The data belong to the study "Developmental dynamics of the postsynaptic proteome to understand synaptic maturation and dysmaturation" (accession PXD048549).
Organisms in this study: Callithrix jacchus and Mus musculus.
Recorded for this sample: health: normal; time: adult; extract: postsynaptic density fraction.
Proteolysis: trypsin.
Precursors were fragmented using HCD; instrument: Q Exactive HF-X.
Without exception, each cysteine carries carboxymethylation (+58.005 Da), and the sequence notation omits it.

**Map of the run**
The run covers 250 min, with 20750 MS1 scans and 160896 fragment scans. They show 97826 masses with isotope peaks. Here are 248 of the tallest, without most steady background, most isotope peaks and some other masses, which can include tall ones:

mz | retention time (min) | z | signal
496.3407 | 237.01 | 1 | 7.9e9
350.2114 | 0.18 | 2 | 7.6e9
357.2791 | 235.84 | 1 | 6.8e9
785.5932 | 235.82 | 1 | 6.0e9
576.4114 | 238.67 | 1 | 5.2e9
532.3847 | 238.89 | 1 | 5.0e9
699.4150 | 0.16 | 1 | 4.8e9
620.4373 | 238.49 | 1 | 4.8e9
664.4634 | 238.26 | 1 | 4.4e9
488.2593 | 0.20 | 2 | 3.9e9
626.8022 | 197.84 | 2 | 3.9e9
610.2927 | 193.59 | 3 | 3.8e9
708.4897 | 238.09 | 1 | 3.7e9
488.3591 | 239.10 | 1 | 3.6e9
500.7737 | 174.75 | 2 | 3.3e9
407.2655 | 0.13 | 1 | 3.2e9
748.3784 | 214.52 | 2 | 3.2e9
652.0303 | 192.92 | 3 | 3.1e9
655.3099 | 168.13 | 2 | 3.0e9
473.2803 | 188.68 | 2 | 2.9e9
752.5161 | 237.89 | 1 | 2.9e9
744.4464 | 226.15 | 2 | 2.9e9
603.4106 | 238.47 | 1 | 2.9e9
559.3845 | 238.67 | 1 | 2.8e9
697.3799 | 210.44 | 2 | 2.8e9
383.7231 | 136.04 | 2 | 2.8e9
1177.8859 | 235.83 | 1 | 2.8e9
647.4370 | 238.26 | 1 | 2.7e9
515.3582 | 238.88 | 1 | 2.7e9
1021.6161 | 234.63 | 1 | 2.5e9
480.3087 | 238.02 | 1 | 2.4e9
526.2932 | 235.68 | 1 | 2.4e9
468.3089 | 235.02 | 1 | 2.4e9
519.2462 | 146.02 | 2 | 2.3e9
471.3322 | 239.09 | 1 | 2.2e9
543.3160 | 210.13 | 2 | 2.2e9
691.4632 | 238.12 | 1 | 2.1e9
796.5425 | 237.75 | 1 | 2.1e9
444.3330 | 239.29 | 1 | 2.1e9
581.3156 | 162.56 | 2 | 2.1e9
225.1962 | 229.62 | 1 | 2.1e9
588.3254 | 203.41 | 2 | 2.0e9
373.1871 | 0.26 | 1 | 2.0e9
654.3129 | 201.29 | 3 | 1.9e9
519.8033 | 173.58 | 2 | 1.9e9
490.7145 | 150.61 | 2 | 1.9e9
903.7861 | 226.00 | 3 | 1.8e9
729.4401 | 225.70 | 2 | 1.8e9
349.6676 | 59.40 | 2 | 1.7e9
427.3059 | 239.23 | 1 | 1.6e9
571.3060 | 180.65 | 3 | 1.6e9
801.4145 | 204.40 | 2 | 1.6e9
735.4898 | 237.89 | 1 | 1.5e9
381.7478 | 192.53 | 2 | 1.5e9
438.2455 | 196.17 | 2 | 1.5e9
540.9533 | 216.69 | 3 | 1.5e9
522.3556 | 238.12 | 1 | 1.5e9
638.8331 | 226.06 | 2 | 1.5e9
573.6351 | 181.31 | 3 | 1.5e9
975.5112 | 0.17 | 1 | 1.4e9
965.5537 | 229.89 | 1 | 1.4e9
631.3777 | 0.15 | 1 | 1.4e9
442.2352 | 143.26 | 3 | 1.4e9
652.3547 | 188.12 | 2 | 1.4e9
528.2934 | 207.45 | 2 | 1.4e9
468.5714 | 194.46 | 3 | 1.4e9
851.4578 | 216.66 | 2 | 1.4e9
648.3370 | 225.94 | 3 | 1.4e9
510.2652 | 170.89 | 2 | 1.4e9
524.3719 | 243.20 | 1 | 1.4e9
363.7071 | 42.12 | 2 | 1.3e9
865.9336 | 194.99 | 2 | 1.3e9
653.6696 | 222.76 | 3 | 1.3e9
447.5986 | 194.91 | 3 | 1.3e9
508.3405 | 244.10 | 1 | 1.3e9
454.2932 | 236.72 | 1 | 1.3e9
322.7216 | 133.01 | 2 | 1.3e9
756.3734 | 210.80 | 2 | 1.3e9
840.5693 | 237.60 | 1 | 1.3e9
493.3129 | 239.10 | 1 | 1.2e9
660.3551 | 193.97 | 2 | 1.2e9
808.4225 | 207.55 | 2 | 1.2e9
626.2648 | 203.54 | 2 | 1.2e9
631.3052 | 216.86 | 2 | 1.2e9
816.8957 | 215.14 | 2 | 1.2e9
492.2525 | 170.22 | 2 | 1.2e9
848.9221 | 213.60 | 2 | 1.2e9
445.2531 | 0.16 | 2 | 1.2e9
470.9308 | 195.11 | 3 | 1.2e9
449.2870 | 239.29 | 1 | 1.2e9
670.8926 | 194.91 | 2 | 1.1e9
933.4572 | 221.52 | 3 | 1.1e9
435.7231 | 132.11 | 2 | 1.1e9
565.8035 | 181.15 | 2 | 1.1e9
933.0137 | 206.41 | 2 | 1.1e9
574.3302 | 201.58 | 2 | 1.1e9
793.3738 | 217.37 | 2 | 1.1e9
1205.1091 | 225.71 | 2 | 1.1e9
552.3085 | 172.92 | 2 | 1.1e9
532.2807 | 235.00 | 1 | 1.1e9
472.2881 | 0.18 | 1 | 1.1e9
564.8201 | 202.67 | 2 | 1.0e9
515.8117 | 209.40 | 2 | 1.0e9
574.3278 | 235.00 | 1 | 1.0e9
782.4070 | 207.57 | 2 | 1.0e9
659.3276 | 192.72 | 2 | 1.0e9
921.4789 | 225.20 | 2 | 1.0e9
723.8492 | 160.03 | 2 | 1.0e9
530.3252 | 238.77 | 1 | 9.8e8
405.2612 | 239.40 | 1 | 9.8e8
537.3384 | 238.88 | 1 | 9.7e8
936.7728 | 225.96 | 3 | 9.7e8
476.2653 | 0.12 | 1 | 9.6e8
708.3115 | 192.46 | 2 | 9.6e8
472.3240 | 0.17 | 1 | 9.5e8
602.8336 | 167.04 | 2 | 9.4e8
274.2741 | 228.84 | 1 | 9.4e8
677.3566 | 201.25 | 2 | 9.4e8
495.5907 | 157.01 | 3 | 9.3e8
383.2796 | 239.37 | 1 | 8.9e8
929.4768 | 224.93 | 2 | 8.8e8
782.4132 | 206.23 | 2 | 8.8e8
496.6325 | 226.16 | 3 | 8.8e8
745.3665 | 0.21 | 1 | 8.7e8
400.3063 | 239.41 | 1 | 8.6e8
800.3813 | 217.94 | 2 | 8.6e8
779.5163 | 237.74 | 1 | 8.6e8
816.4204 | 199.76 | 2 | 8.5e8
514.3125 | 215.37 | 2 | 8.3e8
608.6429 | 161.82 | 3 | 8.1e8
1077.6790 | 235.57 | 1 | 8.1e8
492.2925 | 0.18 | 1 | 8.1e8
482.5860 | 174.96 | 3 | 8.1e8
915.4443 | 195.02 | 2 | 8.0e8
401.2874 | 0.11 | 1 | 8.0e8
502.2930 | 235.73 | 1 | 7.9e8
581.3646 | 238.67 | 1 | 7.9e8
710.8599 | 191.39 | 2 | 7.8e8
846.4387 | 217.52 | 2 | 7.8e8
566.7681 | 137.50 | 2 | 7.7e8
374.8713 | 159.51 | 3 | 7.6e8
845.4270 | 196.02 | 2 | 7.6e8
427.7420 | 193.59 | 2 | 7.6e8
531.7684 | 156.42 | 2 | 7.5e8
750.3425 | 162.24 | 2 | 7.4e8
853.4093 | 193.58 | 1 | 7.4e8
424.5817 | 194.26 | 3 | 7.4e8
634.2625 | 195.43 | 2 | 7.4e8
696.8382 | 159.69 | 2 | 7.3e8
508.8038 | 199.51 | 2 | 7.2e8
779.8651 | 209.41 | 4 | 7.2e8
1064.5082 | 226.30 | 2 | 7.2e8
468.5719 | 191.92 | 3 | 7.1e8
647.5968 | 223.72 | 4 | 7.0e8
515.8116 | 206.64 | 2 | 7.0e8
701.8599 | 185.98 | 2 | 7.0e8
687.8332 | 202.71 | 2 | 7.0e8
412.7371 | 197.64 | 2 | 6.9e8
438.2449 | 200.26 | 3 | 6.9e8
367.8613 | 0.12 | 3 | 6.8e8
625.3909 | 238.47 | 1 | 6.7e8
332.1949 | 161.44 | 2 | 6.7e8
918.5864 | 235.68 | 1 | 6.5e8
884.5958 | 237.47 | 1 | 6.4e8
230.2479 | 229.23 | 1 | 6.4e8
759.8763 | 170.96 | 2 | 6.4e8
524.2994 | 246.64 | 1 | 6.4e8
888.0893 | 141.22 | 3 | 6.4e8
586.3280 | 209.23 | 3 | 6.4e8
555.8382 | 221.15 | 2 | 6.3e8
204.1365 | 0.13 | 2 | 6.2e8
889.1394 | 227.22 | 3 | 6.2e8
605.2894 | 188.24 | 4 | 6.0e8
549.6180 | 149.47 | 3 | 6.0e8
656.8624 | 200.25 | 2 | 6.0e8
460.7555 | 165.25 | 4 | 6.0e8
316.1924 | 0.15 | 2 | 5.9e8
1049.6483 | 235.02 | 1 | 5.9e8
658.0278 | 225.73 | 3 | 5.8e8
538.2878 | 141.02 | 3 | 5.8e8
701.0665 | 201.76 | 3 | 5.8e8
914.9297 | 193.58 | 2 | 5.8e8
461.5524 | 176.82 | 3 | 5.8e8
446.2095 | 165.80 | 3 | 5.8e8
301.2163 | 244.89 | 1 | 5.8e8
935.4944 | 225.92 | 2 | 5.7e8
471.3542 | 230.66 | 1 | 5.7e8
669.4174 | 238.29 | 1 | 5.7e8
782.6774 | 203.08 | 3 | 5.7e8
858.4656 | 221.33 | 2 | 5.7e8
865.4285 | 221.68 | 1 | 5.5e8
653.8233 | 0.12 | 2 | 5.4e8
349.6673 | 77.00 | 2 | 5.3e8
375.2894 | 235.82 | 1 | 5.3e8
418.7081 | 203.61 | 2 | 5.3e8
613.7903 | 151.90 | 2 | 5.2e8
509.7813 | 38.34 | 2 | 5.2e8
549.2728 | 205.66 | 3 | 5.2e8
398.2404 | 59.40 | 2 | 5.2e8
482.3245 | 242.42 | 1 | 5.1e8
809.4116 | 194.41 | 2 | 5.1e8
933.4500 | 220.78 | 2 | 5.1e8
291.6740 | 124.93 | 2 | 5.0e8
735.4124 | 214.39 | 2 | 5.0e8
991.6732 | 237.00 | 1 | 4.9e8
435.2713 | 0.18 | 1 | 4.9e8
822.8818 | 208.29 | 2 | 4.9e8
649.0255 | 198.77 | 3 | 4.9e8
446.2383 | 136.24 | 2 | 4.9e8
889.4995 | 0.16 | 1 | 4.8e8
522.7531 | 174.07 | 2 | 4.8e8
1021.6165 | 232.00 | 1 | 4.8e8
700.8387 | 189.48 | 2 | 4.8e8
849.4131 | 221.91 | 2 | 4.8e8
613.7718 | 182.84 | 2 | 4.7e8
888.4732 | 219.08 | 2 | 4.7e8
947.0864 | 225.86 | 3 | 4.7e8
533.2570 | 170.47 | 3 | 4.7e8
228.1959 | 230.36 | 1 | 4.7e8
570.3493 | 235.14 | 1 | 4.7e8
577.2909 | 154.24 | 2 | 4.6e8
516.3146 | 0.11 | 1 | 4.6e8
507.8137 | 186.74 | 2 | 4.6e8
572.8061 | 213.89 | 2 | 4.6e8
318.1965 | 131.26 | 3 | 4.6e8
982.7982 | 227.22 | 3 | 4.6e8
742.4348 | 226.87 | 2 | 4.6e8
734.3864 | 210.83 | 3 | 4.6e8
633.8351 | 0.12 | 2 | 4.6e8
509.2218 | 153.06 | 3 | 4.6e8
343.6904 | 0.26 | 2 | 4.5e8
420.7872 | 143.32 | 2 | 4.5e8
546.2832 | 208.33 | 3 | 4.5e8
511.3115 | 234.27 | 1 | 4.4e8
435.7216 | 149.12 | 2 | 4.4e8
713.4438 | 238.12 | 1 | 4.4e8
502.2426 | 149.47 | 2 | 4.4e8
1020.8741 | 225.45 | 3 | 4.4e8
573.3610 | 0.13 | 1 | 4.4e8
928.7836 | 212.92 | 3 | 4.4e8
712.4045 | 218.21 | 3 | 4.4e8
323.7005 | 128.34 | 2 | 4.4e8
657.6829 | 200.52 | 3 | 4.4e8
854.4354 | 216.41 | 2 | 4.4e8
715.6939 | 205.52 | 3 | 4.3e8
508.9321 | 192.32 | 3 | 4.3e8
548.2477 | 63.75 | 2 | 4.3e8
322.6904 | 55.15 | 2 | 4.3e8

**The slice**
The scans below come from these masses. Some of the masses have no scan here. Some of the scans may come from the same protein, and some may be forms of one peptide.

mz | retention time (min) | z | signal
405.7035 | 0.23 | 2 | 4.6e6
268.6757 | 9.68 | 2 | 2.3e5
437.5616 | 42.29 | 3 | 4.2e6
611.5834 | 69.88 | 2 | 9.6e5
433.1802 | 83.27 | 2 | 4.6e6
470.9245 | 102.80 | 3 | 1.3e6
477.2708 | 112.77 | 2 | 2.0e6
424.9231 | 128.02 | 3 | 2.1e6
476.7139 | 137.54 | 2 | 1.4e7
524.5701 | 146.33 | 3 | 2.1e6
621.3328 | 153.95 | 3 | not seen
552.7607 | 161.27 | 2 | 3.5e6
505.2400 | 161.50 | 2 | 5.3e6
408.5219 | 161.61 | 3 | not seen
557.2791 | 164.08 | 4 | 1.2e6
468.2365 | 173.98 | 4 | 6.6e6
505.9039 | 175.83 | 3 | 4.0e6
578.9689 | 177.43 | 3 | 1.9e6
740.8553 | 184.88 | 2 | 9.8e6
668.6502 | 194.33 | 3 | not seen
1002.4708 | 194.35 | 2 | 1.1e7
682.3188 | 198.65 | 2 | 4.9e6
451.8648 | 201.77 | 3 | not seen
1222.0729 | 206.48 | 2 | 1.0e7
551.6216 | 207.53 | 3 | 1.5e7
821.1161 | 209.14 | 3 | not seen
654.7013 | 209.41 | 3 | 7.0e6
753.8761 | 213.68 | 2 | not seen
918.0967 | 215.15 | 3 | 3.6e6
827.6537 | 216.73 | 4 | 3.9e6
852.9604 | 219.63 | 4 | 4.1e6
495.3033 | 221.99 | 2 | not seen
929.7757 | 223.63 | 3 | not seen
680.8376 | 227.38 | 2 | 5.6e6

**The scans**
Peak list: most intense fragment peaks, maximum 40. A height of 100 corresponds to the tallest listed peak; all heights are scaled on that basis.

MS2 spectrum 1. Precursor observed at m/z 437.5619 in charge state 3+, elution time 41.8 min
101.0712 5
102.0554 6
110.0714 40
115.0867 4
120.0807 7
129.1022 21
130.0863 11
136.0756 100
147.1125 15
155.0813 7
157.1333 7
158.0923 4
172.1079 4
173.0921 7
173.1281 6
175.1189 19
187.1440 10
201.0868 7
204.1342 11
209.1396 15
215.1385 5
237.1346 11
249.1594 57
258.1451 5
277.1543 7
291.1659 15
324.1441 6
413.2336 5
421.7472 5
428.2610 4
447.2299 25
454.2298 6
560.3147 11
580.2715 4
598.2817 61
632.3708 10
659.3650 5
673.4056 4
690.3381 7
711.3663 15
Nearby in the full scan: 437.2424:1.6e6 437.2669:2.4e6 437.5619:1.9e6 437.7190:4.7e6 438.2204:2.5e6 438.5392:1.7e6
Peak annotations:
- 102.06: imm. E
- 110.07: imm. H
- 129.10: y1-H2O
- 130.09: y1-NH3
- 147.11: y1
- 209.14: a2
- 237.13: b2
- 258.15: y2-H2O
- 447.23: b4-H2O
- 560.31: b5-H2O
ID: HVIDIDRGEEK
Assignment confidence: 55%
Next best: anything else - 45%

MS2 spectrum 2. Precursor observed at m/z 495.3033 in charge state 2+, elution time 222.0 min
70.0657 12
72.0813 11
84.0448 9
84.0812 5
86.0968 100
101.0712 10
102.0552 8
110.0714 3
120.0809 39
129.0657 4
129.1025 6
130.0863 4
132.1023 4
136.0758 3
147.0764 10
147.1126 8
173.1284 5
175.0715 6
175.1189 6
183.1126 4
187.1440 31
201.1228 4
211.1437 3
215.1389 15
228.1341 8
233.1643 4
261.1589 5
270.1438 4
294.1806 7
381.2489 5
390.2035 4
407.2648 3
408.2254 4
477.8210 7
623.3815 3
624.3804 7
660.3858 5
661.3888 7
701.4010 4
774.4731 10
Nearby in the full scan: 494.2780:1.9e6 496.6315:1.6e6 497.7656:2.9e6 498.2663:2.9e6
Peak annotations:
- 84.04: imm. E-H2O
- 84.08: imm. K-NH3
- 86.10: imm. L/I
- 102.06: imm. E
- 120.08: imm. F
- 129.10: y1-H2O
- 130.09: y1-NH3
- 147.11: y1
- 228.13: b2
- 390.20: int. LFE
ID: LNLFEILK
Assignment confidence: 40%
Next best: anything else - 60%

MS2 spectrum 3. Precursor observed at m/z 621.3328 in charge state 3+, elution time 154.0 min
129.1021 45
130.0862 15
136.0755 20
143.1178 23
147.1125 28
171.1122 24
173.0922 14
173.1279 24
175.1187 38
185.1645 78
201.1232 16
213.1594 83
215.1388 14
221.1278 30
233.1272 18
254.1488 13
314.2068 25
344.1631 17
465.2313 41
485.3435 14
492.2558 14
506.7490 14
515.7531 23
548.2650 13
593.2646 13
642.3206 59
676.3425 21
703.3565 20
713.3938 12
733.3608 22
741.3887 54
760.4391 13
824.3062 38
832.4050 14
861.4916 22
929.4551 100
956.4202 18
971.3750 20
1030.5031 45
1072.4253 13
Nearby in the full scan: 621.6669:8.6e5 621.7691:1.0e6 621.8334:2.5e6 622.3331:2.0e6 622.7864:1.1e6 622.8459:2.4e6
Peak annotations:
- 129.10: y1-H2O
- 130.09: y1-NH3
- 136.08: imm. Y
- 147.11: y1
- 485.34: y4
- 492.26: b9-H2O^2+
- 642.32: b6
- 713.39: a7
- 741.39: b7
- 760.44: y7
- 861.49: y8
ID: RPTASEVPYTSGMPIKK
Assignment confidence: 90%

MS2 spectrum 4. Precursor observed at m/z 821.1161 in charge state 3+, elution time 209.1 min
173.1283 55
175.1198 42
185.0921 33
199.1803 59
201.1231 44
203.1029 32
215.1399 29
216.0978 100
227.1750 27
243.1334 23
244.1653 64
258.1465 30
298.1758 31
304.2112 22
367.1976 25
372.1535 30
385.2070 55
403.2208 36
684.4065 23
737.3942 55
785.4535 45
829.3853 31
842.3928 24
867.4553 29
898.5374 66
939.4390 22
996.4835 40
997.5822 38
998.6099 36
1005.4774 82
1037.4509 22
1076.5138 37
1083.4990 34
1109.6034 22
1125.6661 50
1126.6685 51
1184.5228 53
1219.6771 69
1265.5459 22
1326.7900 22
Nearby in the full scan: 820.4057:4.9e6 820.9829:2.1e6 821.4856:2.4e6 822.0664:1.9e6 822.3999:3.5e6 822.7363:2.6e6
Peak annotations:
- 175.12: y1
- 216.10: b2
- 867.46: y7
- 1219.68: y11
ID: SQVETDDLILKPGVVHVIDIDR
Assignment confidence: 60%
Next best: anything else - 40%
Likely also present: TTLSIQVLTAQQLPK, charge 2, m/z 820.99; its peaks: b2 203.10, y2 244.17, b4 403.22, y6 684.41, y7 785.45, y8 898.54, y10 1125.67

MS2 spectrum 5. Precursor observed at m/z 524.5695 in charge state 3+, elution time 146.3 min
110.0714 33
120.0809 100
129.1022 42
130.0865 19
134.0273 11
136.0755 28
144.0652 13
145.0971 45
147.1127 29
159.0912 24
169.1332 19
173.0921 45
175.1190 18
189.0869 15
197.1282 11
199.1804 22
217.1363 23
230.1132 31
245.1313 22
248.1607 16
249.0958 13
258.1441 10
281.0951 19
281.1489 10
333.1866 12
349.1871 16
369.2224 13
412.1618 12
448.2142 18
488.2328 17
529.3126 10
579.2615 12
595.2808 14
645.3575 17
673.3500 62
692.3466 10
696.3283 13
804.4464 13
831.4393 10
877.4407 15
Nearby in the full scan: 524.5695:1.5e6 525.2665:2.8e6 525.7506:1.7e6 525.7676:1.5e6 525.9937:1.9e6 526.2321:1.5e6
Peak annotations:
- 120.08: imm. F
- 175.12: y1
- 258.14: b2
- 333.19: y3
- 448.21: y4
- 595.28: y5
- 696.33: y6
ID: EKECGVTATFDASR
Assignment confidence: 90%

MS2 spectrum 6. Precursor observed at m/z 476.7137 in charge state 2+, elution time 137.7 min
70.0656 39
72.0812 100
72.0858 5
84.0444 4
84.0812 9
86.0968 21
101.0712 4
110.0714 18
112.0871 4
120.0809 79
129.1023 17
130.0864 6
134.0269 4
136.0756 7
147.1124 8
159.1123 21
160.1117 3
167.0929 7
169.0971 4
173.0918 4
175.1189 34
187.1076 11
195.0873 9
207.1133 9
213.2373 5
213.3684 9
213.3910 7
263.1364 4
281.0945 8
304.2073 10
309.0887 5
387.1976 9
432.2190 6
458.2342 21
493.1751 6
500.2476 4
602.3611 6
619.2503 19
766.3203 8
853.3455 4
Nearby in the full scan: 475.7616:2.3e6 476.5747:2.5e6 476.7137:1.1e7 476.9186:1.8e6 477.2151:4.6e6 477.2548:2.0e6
Peak annotations:
- 70.07: imm. P
- 72.08: imm. V
- 112.09: imm. R-NH3
- 120.08: imm. F
- 159.11: a2
- 169.10: b2-H2O
- 175.12: y1
- 187.11: b2
- 281.09: int. FC-CO
- 309.09: int. FC
- 387.20: y3
- 458.23: y4
- 619.25: y5
- 766.32: y6
- 853.35: y7
ID: VSFCAPDR
Assignment confidence: 99%

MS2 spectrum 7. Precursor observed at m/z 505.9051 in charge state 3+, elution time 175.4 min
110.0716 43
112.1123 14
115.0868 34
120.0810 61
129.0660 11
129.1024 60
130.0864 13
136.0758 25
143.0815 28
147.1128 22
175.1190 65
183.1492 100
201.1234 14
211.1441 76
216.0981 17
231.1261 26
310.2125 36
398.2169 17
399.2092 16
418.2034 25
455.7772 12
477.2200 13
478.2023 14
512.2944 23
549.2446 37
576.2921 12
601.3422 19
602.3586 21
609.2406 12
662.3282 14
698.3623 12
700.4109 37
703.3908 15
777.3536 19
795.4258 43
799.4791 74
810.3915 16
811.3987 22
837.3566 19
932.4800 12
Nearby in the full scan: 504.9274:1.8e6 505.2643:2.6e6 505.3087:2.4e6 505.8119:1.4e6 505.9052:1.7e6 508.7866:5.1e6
Peak annotations:
- 110.07: imm. H
- 175.12: y1
- 418.20: y3
- 477.22: b4-H2O
- 478.20: b4-NH3
- 549.24: y4
- 609.24: b5-NH3
- 662.33: y5
- 777.35: y6
- 837.36: b7-NH3
ID: QQTHMLDIMQDR
Assignment confidence: 90%

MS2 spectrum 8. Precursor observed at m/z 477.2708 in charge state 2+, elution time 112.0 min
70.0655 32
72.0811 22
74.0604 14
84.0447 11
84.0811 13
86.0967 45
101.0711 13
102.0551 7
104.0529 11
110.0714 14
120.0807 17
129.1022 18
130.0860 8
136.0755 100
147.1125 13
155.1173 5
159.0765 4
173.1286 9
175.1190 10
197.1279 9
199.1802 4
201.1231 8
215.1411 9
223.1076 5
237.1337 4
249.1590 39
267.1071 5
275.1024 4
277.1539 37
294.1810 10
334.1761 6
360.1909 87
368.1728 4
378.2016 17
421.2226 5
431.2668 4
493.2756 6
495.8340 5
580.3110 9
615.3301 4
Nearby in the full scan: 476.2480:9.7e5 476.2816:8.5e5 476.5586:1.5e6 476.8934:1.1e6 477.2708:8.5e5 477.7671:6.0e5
Peak annotations: no ion series assigned
ID: no confident match

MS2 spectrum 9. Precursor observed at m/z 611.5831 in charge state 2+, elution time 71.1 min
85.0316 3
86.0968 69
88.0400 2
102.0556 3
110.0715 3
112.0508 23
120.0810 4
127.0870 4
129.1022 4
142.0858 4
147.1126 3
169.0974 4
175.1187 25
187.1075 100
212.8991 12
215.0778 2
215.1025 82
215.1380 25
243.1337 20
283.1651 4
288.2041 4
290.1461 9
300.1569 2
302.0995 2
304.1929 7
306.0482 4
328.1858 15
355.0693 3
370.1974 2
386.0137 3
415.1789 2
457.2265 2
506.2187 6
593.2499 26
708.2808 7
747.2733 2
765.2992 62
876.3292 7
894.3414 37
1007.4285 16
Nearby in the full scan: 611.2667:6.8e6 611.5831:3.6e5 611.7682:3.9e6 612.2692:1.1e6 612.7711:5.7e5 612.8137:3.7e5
Peak annotations: no ion series assigned
ID: no peptide assigned

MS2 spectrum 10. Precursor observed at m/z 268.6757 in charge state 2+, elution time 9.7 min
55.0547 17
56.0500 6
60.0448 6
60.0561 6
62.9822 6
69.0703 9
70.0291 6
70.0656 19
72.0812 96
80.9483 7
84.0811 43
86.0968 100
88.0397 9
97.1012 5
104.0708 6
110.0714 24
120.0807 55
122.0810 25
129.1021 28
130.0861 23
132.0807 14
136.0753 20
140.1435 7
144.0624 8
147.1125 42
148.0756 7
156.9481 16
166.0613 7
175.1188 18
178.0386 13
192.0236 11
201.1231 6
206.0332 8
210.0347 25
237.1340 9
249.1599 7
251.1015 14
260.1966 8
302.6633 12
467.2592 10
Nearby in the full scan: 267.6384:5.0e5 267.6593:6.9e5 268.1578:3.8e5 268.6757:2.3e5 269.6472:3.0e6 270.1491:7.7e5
Peak annotations: no ion series assigned
ID: none found

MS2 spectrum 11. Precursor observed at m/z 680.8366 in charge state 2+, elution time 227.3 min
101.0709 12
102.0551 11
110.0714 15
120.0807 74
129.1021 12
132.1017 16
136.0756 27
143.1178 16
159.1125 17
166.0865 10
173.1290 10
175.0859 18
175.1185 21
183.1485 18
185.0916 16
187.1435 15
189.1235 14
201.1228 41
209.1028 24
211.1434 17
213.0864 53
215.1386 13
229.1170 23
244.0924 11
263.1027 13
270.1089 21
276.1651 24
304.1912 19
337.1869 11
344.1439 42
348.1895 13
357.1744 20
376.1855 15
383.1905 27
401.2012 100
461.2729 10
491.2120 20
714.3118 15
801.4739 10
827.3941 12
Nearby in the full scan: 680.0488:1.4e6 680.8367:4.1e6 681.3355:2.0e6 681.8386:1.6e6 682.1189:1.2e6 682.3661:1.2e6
Peak annotations:
- 101.07: imm. Q
- 120.08: imm. F
- 132.10: y1
- 183.15: int. IP-CO
- 185.09: int. PD-CO
- 189.12: y2
- 201.12: a2
- 211.14: int. IP
- 213.09: int. PD
- 229.12: b2
- 244.09: int. QD
- 263.10: int. DF
- 270.11: int. PDG
- 344.14: b3
- 357.17: int. LQD
- 376.19: int. LDF
- 383.19: y4-H2O
- 401.20: y4
- 491.21: b4
ID: DLDFLQDIPDGL
Assignment confidence: 99%

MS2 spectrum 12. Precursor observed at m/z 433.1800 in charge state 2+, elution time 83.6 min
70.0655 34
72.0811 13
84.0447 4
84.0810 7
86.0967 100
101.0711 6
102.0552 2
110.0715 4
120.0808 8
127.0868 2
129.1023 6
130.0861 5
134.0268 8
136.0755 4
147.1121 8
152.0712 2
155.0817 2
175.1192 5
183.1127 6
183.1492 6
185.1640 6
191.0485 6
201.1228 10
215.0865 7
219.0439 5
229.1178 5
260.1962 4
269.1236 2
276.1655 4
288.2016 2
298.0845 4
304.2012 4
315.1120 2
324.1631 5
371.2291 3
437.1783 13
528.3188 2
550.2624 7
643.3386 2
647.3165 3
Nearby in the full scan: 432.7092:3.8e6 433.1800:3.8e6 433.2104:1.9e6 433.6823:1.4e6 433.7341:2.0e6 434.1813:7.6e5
Peak annotations:
- 70.07: imm. P
- 86.10: imm. L/I
- 127.09: int. GP-CO
- 134.03: a1
- 155.08: int. GP
- 175.12: y1
- 191.05: a2
- 219.04: b2
- 276.17: y2
- 298.08: b3-H2O
- 324.16: y5^2+
- 437.18: y3
- 550.26: y4
- 647.32: y5
ID: CGPLCTR
Assignment confidence: 99%

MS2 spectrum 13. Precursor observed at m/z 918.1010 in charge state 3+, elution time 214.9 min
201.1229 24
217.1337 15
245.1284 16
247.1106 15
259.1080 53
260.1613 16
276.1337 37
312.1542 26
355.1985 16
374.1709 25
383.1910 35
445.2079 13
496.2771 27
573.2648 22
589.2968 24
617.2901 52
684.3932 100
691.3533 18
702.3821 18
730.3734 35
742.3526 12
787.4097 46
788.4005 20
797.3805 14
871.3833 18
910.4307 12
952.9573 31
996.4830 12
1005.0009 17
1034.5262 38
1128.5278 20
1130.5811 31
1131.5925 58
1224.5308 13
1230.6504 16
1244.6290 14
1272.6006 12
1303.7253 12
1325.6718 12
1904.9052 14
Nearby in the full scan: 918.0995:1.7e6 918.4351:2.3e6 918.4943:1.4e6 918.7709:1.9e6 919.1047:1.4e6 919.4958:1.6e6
Peak annotations:
- 276.13: y2
- 312.15: int. PVD
- 374.17: int. PFE
- 445.21: int. PFEA
- 573.26: int. PFEAQ
- 691.35: b7-H2O
- 788.40: b8-H2O
- 797.38: b15^2+
- 952.96: b18^2+
- 1034.53: b10
- 1904.91: b18
ID: LASGDKHPEVPISTCPVDPFEAQWA
Assignment confidence: 60%
Next best: anything else - 40%

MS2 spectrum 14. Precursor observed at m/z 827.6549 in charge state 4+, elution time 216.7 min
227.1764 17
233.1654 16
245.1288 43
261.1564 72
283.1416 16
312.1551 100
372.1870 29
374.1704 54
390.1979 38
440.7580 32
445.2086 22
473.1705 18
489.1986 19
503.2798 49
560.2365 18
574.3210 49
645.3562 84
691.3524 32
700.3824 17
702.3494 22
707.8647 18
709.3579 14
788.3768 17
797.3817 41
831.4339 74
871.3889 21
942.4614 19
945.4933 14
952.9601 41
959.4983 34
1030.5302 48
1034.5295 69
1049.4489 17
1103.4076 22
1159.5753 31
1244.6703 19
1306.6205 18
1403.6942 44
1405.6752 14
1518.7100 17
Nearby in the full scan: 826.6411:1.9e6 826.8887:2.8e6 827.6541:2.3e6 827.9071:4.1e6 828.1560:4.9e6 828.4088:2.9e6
Peak annotations:
- 245.13: int. PF
- 261.16: y2
- 312.16: int. PVD
- 372.19: y3-H2O
- 374.17: int. PFE
- 390.20: y3
- 445.21: int. PFEA
- 473.17: int. CPVD
- 489.20: int. DPFE
- 503.28: y4
- 560.24: int. PISTC
- 574.32: y5
- 645.36: y6
- 691.35: b7-H2O
- 702.35: y12^2+
- 707.86: b14-H2O^2+
- 709.36: b7
- 788.38: b15-H2O^2+
- 797.38: b15^2+
- 831.43: y7
- 942.46: y8-NH3
- 952.96: b18^2+
- 959.50: y8
- 1030.53: y9
- 1034.53: b10
- 1159.58: y10
- 1244.67: b12
- 1306.62: y11
- 1403.69: y12
- 1518.71: y13
ID: LASGDKHPEVPISTCPVDPFEAQWAALENK
Assignment confidence: 99%

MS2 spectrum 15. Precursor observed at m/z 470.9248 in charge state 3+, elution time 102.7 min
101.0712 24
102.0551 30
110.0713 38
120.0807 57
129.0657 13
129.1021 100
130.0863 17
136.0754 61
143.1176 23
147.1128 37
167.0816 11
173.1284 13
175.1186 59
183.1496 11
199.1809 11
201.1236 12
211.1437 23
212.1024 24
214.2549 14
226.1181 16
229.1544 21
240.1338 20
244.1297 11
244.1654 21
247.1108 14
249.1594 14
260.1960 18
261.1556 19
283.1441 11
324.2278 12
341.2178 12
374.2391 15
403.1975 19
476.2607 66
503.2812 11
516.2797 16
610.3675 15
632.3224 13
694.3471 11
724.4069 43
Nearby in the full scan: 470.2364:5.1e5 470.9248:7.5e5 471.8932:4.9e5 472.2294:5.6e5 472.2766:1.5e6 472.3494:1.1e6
Peak annotations:
- 120.08: imm. F
- 175.12: y1
- 476.26: y4
- 610.37: b6
- 724.41: b7
ID: ATRPIANPNPGFR
Assignment confidence: 90%

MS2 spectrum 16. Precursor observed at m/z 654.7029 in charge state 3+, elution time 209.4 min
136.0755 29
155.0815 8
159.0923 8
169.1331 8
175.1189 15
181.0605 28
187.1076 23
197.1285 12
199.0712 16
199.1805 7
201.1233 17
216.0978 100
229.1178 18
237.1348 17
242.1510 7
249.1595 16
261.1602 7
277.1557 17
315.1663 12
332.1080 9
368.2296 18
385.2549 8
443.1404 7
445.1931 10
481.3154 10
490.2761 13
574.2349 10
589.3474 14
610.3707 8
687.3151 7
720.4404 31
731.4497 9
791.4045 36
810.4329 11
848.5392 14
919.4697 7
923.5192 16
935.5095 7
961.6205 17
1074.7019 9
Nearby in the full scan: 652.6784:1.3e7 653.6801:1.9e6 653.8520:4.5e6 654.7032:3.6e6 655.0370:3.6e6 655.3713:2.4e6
Peak annotations:
- 199.07: b2-NH3
- 216.10: b2
- 315.17: b3
- 332.11: int. TDD
- 368.23: y3
- 445.19: int. VETD
- 481.32: y9^2+
- 490.28: int. PGVVH
- 589.35: int. PGVVHV
- 720.44: y7
- 848.54: y8
- 961.62: y9
- 1074.70: y10
ID: SQVETDDLILKPGVVHVI
Assignment confidence: 90%

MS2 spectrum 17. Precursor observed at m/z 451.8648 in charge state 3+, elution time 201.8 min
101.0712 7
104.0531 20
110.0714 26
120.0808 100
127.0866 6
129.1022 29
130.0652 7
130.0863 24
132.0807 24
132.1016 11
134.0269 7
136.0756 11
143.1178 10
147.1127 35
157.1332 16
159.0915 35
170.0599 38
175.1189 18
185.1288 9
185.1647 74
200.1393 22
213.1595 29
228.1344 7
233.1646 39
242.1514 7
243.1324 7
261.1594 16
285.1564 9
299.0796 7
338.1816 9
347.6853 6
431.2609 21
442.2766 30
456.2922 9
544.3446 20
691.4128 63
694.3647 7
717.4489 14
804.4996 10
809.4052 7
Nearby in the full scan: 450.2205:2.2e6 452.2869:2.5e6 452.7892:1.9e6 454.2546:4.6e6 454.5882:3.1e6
Peak annotations:
- 104.05: imm. M
- 110.07: imm. H
- 120.08: imm. F
- 129.10: y1-H2O
- 130.09: y1-NH3
- 147.11: y1
- 159.09: imm. W
ID: WICHCFMAVK
Assignment confidence: 60%
Next best: anything else - 40%

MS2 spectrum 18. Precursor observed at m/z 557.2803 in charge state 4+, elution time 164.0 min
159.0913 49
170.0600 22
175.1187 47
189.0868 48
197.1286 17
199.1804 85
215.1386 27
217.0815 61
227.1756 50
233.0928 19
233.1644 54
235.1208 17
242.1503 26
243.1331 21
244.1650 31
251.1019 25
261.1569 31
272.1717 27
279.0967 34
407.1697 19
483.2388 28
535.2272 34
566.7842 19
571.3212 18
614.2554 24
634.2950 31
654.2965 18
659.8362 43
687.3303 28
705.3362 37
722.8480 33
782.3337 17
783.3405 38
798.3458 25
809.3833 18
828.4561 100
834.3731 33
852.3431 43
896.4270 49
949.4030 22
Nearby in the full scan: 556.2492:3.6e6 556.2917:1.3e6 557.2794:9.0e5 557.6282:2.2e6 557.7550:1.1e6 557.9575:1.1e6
Peak annotations:
- 175.12: y1
- 566.78: y9^2+
- 659.84: y11^2+
- 809.38: b8
ID: ALVHDGDTVSVHRPGFYAER
Assignment confidence: 60%
Next best: anything else - 40%

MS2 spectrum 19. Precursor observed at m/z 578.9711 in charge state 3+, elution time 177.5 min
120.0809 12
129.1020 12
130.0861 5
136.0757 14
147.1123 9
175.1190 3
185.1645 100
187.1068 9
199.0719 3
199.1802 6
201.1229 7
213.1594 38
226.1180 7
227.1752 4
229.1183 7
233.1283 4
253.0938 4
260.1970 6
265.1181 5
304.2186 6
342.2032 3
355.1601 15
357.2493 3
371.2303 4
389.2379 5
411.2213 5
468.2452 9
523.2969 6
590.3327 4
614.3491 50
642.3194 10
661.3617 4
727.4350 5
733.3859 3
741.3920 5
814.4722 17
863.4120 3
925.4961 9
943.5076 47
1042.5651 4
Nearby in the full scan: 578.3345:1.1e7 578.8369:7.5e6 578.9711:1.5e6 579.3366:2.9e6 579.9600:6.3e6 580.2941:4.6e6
Peak annotations:
- 129.10: y1-H2O
- 130.09: y1-NH3
- 136.08: imm. Y
- 147.11: y1
- 260.20: y2
- 357.25: y3
- 642.32: b6
- 733.39: y7
- 741.39: b7
ID: RPTASEVPYTSGMPIK at M+1
Assignment confidence: 85%
Next best: anything else - 15%

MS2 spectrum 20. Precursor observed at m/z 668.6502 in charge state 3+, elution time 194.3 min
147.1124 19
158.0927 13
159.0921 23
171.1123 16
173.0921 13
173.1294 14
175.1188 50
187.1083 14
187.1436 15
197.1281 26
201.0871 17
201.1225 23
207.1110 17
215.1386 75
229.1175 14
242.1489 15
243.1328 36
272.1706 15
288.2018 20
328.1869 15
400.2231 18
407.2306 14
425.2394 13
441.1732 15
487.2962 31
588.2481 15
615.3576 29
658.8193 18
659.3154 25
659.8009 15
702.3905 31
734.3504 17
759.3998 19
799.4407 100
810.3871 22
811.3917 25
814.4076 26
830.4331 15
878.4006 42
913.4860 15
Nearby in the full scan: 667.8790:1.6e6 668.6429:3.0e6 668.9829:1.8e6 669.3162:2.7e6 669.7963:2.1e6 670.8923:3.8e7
Peak annotations:
- 158.09: y1-NH3
- 173.13: int. LS-CO
- 175.12: y1
- 187.11: int. SV
- 201.12: int. LS
- 215.14: a2
- 242.15: int. QL
- 243.13: b2
- 288.20: y2
- 400.22: y7^2+
- 425.24: b4-H2O
- 487.30: y4
- 615.36: y5
- 702.39: y6
- 799.44: y7
- 913.49: y8
ID: EILSVDCSADNPSQAQLR
Assignment confidence: 90%

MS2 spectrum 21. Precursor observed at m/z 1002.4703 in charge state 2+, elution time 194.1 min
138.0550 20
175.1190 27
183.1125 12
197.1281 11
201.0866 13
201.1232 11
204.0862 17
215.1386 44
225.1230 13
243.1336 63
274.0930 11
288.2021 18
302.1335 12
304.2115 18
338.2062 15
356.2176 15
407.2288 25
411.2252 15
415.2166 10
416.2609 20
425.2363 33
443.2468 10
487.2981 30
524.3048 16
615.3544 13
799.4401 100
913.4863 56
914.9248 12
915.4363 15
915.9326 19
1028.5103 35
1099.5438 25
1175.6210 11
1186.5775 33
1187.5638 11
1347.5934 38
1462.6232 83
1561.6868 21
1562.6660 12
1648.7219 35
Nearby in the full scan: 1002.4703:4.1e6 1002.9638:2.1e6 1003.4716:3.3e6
The same neutral mass as scan 20, at another charge and at about the same time. Recurring here: scan 20's b2, y1, y2, y4, y5, y7 and y8.
Peak annotations:
- 175.12: y1
- 183.11: int. LS-H2O
- 201.12: int. LS
- 215.14: a2
- 225.12: b2-H2O
- 243.13: b2
- 288.20: y2
- 302.13: int. SVD
- 338.21: b3-H2O
- 356.22: b3
- 415.22: int. LSVD
- 416.26: y3
- 425.24: b4-H2O
- 443.25: b4
- 487.30: y4
- 524.30: b5-H2O
- 615.35: y5
- 799.44: y7
- 913.49: y8
- 1028.51: y9
- 1099.54: y10
- 1186.58: y11
- 1347.59: y12
- 1462.62: y13
- 1561.69: y14
- 1648.72: y15
ID: EILSVDCSADNPSQAQLR
Assignment confidence: 99%

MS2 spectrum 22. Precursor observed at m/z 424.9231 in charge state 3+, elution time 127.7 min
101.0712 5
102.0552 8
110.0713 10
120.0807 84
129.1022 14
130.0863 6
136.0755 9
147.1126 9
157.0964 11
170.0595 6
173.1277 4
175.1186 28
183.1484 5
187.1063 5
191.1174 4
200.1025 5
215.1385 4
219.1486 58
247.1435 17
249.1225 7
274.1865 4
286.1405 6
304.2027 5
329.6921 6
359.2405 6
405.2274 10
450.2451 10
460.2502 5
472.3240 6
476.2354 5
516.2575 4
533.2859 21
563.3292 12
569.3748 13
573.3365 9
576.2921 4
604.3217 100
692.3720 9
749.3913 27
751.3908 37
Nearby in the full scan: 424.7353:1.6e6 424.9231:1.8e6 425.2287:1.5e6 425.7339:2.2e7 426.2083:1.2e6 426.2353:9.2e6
Peak annotations:
- 102.06: a1
- 110.07: imm. H
- 175.12: y1
- 359.24: y3
- 472.32: y4
- 476.24: b4-H2O
- 569.37: y5
ID: EAHRPLPLLAR
Assignment confidence: 90%
Likely also present: VGELFQR, charge 2, m/z 424.74; its peaks: b2 157.10, b3 286.14, y3 450.25, y4 563.33, y5 692.37, y6 749.39

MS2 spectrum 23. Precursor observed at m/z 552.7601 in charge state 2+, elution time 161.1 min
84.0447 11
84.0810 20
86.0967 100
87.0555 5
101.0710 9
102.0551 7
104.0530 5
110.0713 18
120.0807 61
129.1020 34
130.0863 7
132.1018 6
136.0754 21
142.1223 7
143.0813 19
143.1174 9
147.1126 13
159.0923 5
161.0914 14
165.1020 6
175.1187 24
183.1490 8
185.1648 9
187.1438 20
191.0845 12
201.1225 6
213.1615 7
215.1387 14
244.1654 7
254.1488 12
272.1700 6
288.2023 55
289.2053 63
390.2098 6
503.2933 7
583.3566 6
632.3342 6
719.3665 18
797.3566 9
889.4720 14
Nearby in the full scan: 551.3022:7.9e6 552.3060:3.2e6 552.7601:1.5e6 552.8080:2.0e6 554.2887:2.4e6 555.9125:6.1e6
Peak annotations:
- 86.10: imm. L/I
- 110.07: imm. H
- 120.08: imm. F
- 143.08: y2-H2O
- 161.09: y2
- 201.12: b2
- 797.36: b8
ID: LSHAVGCAFAA
Assignment confidence: 40%
Next best: anything else - 60%

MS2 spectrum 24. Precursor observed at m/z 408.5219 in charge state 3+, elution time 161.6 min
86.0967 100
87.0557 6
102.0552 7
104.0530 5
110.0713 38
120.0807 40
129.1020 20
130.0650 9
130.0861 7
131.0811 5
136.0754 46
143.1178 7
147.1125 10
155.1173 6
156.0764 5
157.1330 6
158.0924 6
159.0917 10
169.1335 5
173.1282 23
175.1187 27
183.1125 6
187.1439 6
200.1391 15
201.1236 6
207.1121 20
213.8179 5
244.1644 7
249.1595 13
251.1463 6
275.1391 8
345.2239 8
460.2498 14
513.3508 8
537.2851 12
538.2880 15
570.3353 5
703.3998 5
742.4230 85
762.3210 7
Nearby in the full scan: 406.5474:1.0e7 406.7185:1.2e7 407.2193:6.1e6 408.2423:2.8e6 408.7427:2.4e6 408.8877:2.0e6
Peak annotations:
- 86.10: imm. L/I
- 87.06: a1
- 110.07: imm. H
- 120.08: imm. F
- 129.10: y1-H2O
- 130.09: y1-NH3
- 136.08: imm. Y
- 147.11: y1
- 173.13: int. IS-CO
- 183.11: int. IS-H2O
- 200.14: a2
- 201.12: int. IS
- 244.16: y2
- 762.32: y6
ID: NISFCGYHPK
Assignment confidence: 35%
Next best: anything else - 65%

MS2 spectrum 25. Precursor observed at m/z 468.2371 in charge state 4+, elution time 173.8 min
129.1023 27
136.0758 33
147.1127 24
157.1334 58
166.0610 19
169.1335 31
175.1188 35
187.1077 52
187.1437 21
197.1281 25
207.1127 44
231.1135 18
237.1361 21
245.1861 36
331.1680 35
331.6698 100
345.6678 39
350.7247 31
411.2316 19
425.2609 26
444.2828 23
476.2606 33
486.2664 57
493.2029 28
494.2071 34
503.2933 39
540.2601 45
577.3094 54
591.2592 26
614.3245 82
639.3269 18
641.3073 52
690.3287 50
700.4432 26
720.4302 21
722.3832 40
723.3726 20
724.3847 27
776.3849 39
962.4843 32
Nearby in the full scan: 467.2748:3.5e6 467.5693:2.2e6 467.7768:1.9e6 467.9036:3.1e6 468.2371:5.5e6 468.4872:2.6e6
Peak annotations:
- 136.08: imm. Y
- 157.13: a2
- 345.67: b7-H2O^2+
- 639.33: y5
- 690.33: b7-H2O
- 776.38: y6
- 962.48: y8
ID: ALVHDGDTVSVHRPGFY
Assignment confidence: 60%
Next best: anything else - 40%

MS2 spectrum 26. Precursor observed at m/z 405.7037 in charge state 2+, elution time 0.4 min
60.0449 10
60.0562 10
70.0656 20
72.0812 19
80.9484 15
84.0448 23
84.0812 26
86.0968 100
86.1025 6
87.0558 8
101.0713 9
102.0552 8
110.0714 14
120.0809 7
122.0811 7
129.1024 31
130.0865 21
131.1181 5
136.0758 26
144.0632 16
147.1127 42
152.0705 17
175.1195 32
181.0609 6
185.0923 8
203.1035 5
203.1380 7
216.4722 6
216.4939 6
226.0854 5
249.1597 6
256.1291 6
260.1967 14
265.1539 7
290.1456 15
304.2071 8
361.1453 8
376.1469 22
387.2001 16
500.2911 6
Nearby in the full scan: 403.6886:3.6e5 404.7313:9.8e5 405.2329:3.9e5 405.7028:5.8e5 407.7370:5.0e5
Peak annotations: no ion series assigned
ID: no confident match

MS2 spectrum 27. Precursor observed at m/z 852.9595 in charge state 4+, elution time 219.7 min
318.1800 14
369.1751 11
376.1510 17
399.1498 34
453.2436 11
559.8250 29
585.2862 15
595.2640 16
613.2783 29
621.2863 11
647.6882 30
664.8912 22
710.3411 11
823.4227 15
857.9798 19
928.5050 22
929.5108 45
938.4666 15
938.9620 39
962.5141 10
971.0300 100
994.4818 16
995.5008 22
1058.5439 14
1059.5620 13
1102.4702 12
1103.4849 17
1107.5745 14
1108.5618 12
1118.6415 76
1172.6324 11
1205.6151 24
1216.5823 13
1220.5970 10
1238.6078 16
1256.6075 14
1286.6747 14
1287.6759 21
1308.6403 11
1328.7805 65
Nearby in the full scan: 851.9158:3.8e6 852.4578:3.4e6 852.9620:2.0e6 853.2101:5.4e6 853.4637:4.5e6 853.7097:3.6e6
Peak annotations:
- 399.15: int. PEGD
- 559.83: y11^2+
- 613.28: int. PEGDTL
- 647.69: y19^3+
- 664.89: y13^2+
- 710.34: b6
- 857.98: y17^2+
- 929.51: y28^3+
- 962.51: y19-NH3^2+
- 971.03: y19^2+
- 994.48: b9-NH3
- 1118.64: y11
- 1238.61: b12-H2O
- 1256.61: b12
- 1328.78: y13
ID: LTFFNSTLSTSGLVPEGDTLPIPGAHRPGVVTK
Assignment confidence: 60%
Next best: anything else - 40%

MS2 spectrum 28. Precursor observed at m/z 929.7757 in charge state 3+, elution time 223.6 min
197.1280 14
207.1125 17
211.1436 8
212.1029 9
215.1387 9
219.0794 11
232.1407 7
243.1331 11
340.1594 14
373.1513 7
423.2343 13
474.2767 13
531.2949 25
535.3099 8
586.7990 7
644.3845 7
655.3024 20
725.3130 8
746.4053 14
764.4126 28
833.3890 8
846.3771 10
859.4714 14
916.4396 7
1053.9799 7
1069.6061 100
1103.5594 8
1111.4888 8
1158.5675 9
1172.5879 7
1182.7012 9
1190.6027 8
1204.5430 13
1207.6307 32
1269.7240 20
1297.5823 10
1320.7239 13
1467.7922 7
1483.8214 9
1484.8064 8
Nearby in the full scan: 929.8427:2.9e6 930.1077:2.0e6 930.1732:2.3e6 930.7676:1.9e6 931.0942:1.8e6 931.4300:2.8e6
Peak annotations:
- 916.44: b8
- 1158.57: b10
ID: SRLEVTDDLEKVCNEVVDTCLYK
Assignment confidence: 60%
Next best: anything else - 40%

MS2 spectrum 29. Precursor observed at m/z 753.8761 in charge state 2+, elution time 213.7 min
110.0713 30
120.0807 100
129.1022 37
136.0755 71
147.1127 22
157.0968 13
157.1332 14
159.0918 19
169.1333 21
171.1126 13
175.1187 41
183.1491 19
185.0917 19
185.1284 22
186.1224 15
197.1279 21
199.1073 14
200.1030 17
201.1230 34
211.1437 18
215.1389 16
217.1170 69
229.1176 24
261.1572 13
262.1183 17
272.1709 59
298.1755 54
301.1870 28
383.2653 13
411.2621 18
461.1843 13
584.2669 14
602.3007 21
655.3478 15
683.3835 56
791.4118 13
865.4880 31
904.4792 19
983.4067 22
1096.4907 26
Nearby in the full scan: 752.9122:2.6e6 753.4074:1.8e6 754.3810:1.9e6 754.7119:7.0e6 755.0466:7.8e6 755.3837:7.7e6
Peak annotations:
- 120.08: imm. F
- 129.10: y1-H2O
- 147.11: y1
- 157.10: a2
- 185.09: b2
- 261.16: y2
- 298.18: b3
- 383.27: a4
- 411.26: b4
- 983.41: y8
- 1096.49: y9
ID: SPLIIFADCDLNK
Assignment confidence: 99%

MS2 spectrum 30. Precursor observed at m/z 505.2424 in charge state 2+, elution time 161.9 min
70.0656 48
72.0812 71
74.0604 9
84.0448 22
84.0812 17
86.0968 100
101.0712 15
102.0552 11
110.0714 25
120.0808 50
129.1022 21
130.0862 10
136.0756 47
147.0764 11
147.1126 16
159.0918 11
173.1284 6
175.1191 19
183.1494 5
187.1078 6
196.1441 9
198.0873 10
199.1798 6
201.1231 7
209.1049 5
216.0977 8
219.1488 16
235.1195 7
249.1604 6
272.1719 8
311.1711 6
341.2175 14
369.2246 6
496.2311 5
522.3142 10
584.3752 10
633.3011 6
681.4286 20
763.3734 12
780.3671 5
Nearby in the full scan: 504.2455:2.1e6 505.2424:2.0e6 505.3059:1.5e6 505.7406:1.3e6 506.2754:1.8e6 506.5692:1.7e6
Peak annotations:
- 70.07: imm. P
- 74.06: imm. T
- 84.04: imm. Q-NH3
- 86.10: imm. L/I
- 101.07: a1
- 120.08: imm. F
- 175.12: y1
- 272.17: y2
- 496.23: parent-H2O^2+
- 633.30: y5
- 780.37: y6
ID: QTFSCLPR
Assignment confidence: 98%

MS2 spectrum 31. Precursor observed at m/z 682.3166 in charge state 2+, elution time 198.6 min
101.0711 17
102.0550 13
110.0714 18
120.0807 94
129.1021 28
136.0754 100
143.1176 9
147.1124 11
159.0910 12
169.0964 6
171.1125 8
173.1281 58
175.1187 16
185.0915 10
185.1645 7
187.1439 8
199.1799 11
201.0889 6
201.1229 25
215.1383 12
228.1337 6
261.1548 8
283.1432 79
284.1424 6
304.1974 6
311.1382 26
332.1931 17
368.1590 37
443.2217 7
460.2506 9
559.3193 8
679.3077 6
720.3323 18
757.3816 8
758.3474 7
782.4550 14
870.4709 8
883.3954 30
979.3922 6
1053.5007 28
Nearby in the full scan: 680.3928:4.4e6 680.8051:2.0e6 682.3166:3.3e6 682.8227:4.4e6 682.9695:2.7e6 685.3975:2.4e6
Peak annotations:
- 101.07: imm. Q
- 120.08: imm. F
- 129.10: y1-H2O
- 136.08: imm. Y
- 143.12: int. GL-CO
- 147.11: y1
- 171.11: int. GL
- 228.13: int. VQ
- 261.15: y3
- 283.14: a2
- 311.14: b2
- 332.19: y4
- 368.16: b3
- 443.22: y5-NH3
- 460.25: y5
- 559.32: y6
- 720.33: y7
- 883.40: y8
- 1053.50: y10
ID: FYGLYCVQAGGK
Assignment confidence: 90%

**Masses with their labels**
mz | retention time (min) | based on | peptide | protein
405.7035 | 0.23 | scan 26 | unassigned | -
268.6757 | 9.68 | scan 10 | unassigned | -
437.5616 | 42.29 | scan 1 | HVIDIDRGEEK (uncertain) | AQP4, if the peptide is right
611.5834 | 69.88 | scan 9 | unassigned | -
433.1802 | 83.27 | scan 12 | CGPLCTR | AQP4
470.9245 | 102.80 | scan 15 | ATRPIANPNPGFR | DUSP15
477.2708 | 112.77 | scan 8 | unassigned | -
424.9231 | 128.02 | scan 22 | EAHRPLPLLAR | DUSP15
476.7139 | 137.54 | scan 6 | VSFCAPDR | NUMB (or a close relative)
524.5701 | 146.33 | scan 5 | EKECGVTATFDASR | NUMB
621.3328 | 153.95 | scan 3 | RPTASEVPYTSGMPIKK | PIP5K1A
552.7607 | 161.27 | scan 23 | LSHAVGCAFAA (only a guess) | NUMB (or a close relative), if the peptide is right
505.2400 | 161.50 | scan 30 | QTFSCLPR | DUSP15
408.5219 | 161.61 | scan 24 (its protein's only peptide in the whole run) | NISFCGYHPK (only a guess) | Mapk8ip1, if the peptide is right (rests on one peptide)
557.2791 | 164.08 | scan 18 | ALVHDGDTVSVHRPGFYAER (uncertain) | PIP5K1A, if the peptide is right
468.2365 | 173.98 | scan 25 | ALVHDGDTVSVHRPGFY (uncertain) | PIP5K1A, if the peptide is right
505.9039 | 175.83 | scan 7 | QQTHMLDIMQDR | CLU
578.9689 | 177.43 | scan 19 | RPTASEVPYTSGMPIK at M+1 | PIP5K1A
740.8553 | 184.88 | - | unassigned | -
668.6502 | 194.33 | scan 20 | EILSVDCSADNPSQAQLR | CLU
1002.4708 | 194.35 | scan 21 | EILSVDCSADNPSQAQLR | CLU
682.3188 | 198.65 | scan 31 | FYGLYCVQAGGK | PIP5K1A
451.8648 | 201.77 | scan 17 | WICHCFMAVK (uncertain) | NUMB, if the peptide is right
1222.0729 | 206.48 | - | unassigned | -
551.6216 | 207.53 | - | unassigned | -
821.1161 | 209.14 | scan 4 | SQVETDDLILKPGVVHVIDIDR (uncertain) | AQP4, if the peptide is right
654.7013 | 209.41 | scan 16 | SQVETDDLILKPGVVHVI | AQP4
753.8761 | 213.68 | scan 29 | SPLIIFADCDLNK | ALDH1L1
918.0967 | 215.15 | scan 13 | LASGDKHPEVPISTCPVDPFEAQWA (uncertain) | NUMB, if the peptide is right
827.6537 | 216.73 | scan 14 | LASGDKHPEVPISTCPVDPFEAQWAALENK | NUMB
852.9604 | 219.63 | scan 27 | LTFFNSTLSTSGLVPEGDTLPIPGAHRPGVVTK (uncertain) | ALDH1L1, if the peptide is right
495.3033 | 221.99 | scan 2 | LNLFEILK (only a guess) | TARSL2, if the peptide is right
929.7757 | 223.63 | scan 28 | SRLEVTDDLEKVCNEVVDTCLYK (uncertain) | Ppm1a, if the peptide is right
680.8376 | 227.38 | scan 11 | DLDFLQDIPDGL | PIP5K1A

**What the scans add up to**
- Scans 3, 11, 19 and 31: 4 peptides of Phosphatidylinositol 4-phosphate 5-kinase type-1 alpha isoform 2 (PIP5K1A, U3EGC5). These scans cover residues 35-51, 214-225 and 271-282 of its 550 residues. Scans 18 and 25 may belong here too.
- Scans 5, 6 and 14: 3 peptides of Protein numb homolog isoform 1 (NUMB, U3B7N7). These scans cover residues 114-121, 173-186 and 598-627 of its 652 residues. 1 of the peptides could also come from a close relative. Scans 13, 17 and 23 may belong here too.
- Scans 7, 20 and 21: 2 peptides of Clusterin (CLU, F7GSJ0). These scans cover residues 279-290 and 418-435 of its 560 residues.
- Scans 12 and 16: 2 peptides of Aquaporin-4 (AQP4, F7I6W3). These scans cover residues 48-54 and 320-337 of its 358 residues. Scans 1 and 4 may belong here too.
- Scans 15, 22 and 30: 3 peptides of Dual specificity protein phosphatase 15 (DUSP15, A0A8I3WQT3). These scans cover residues 125-137, 212-222 and 225-232 of its 240 residues.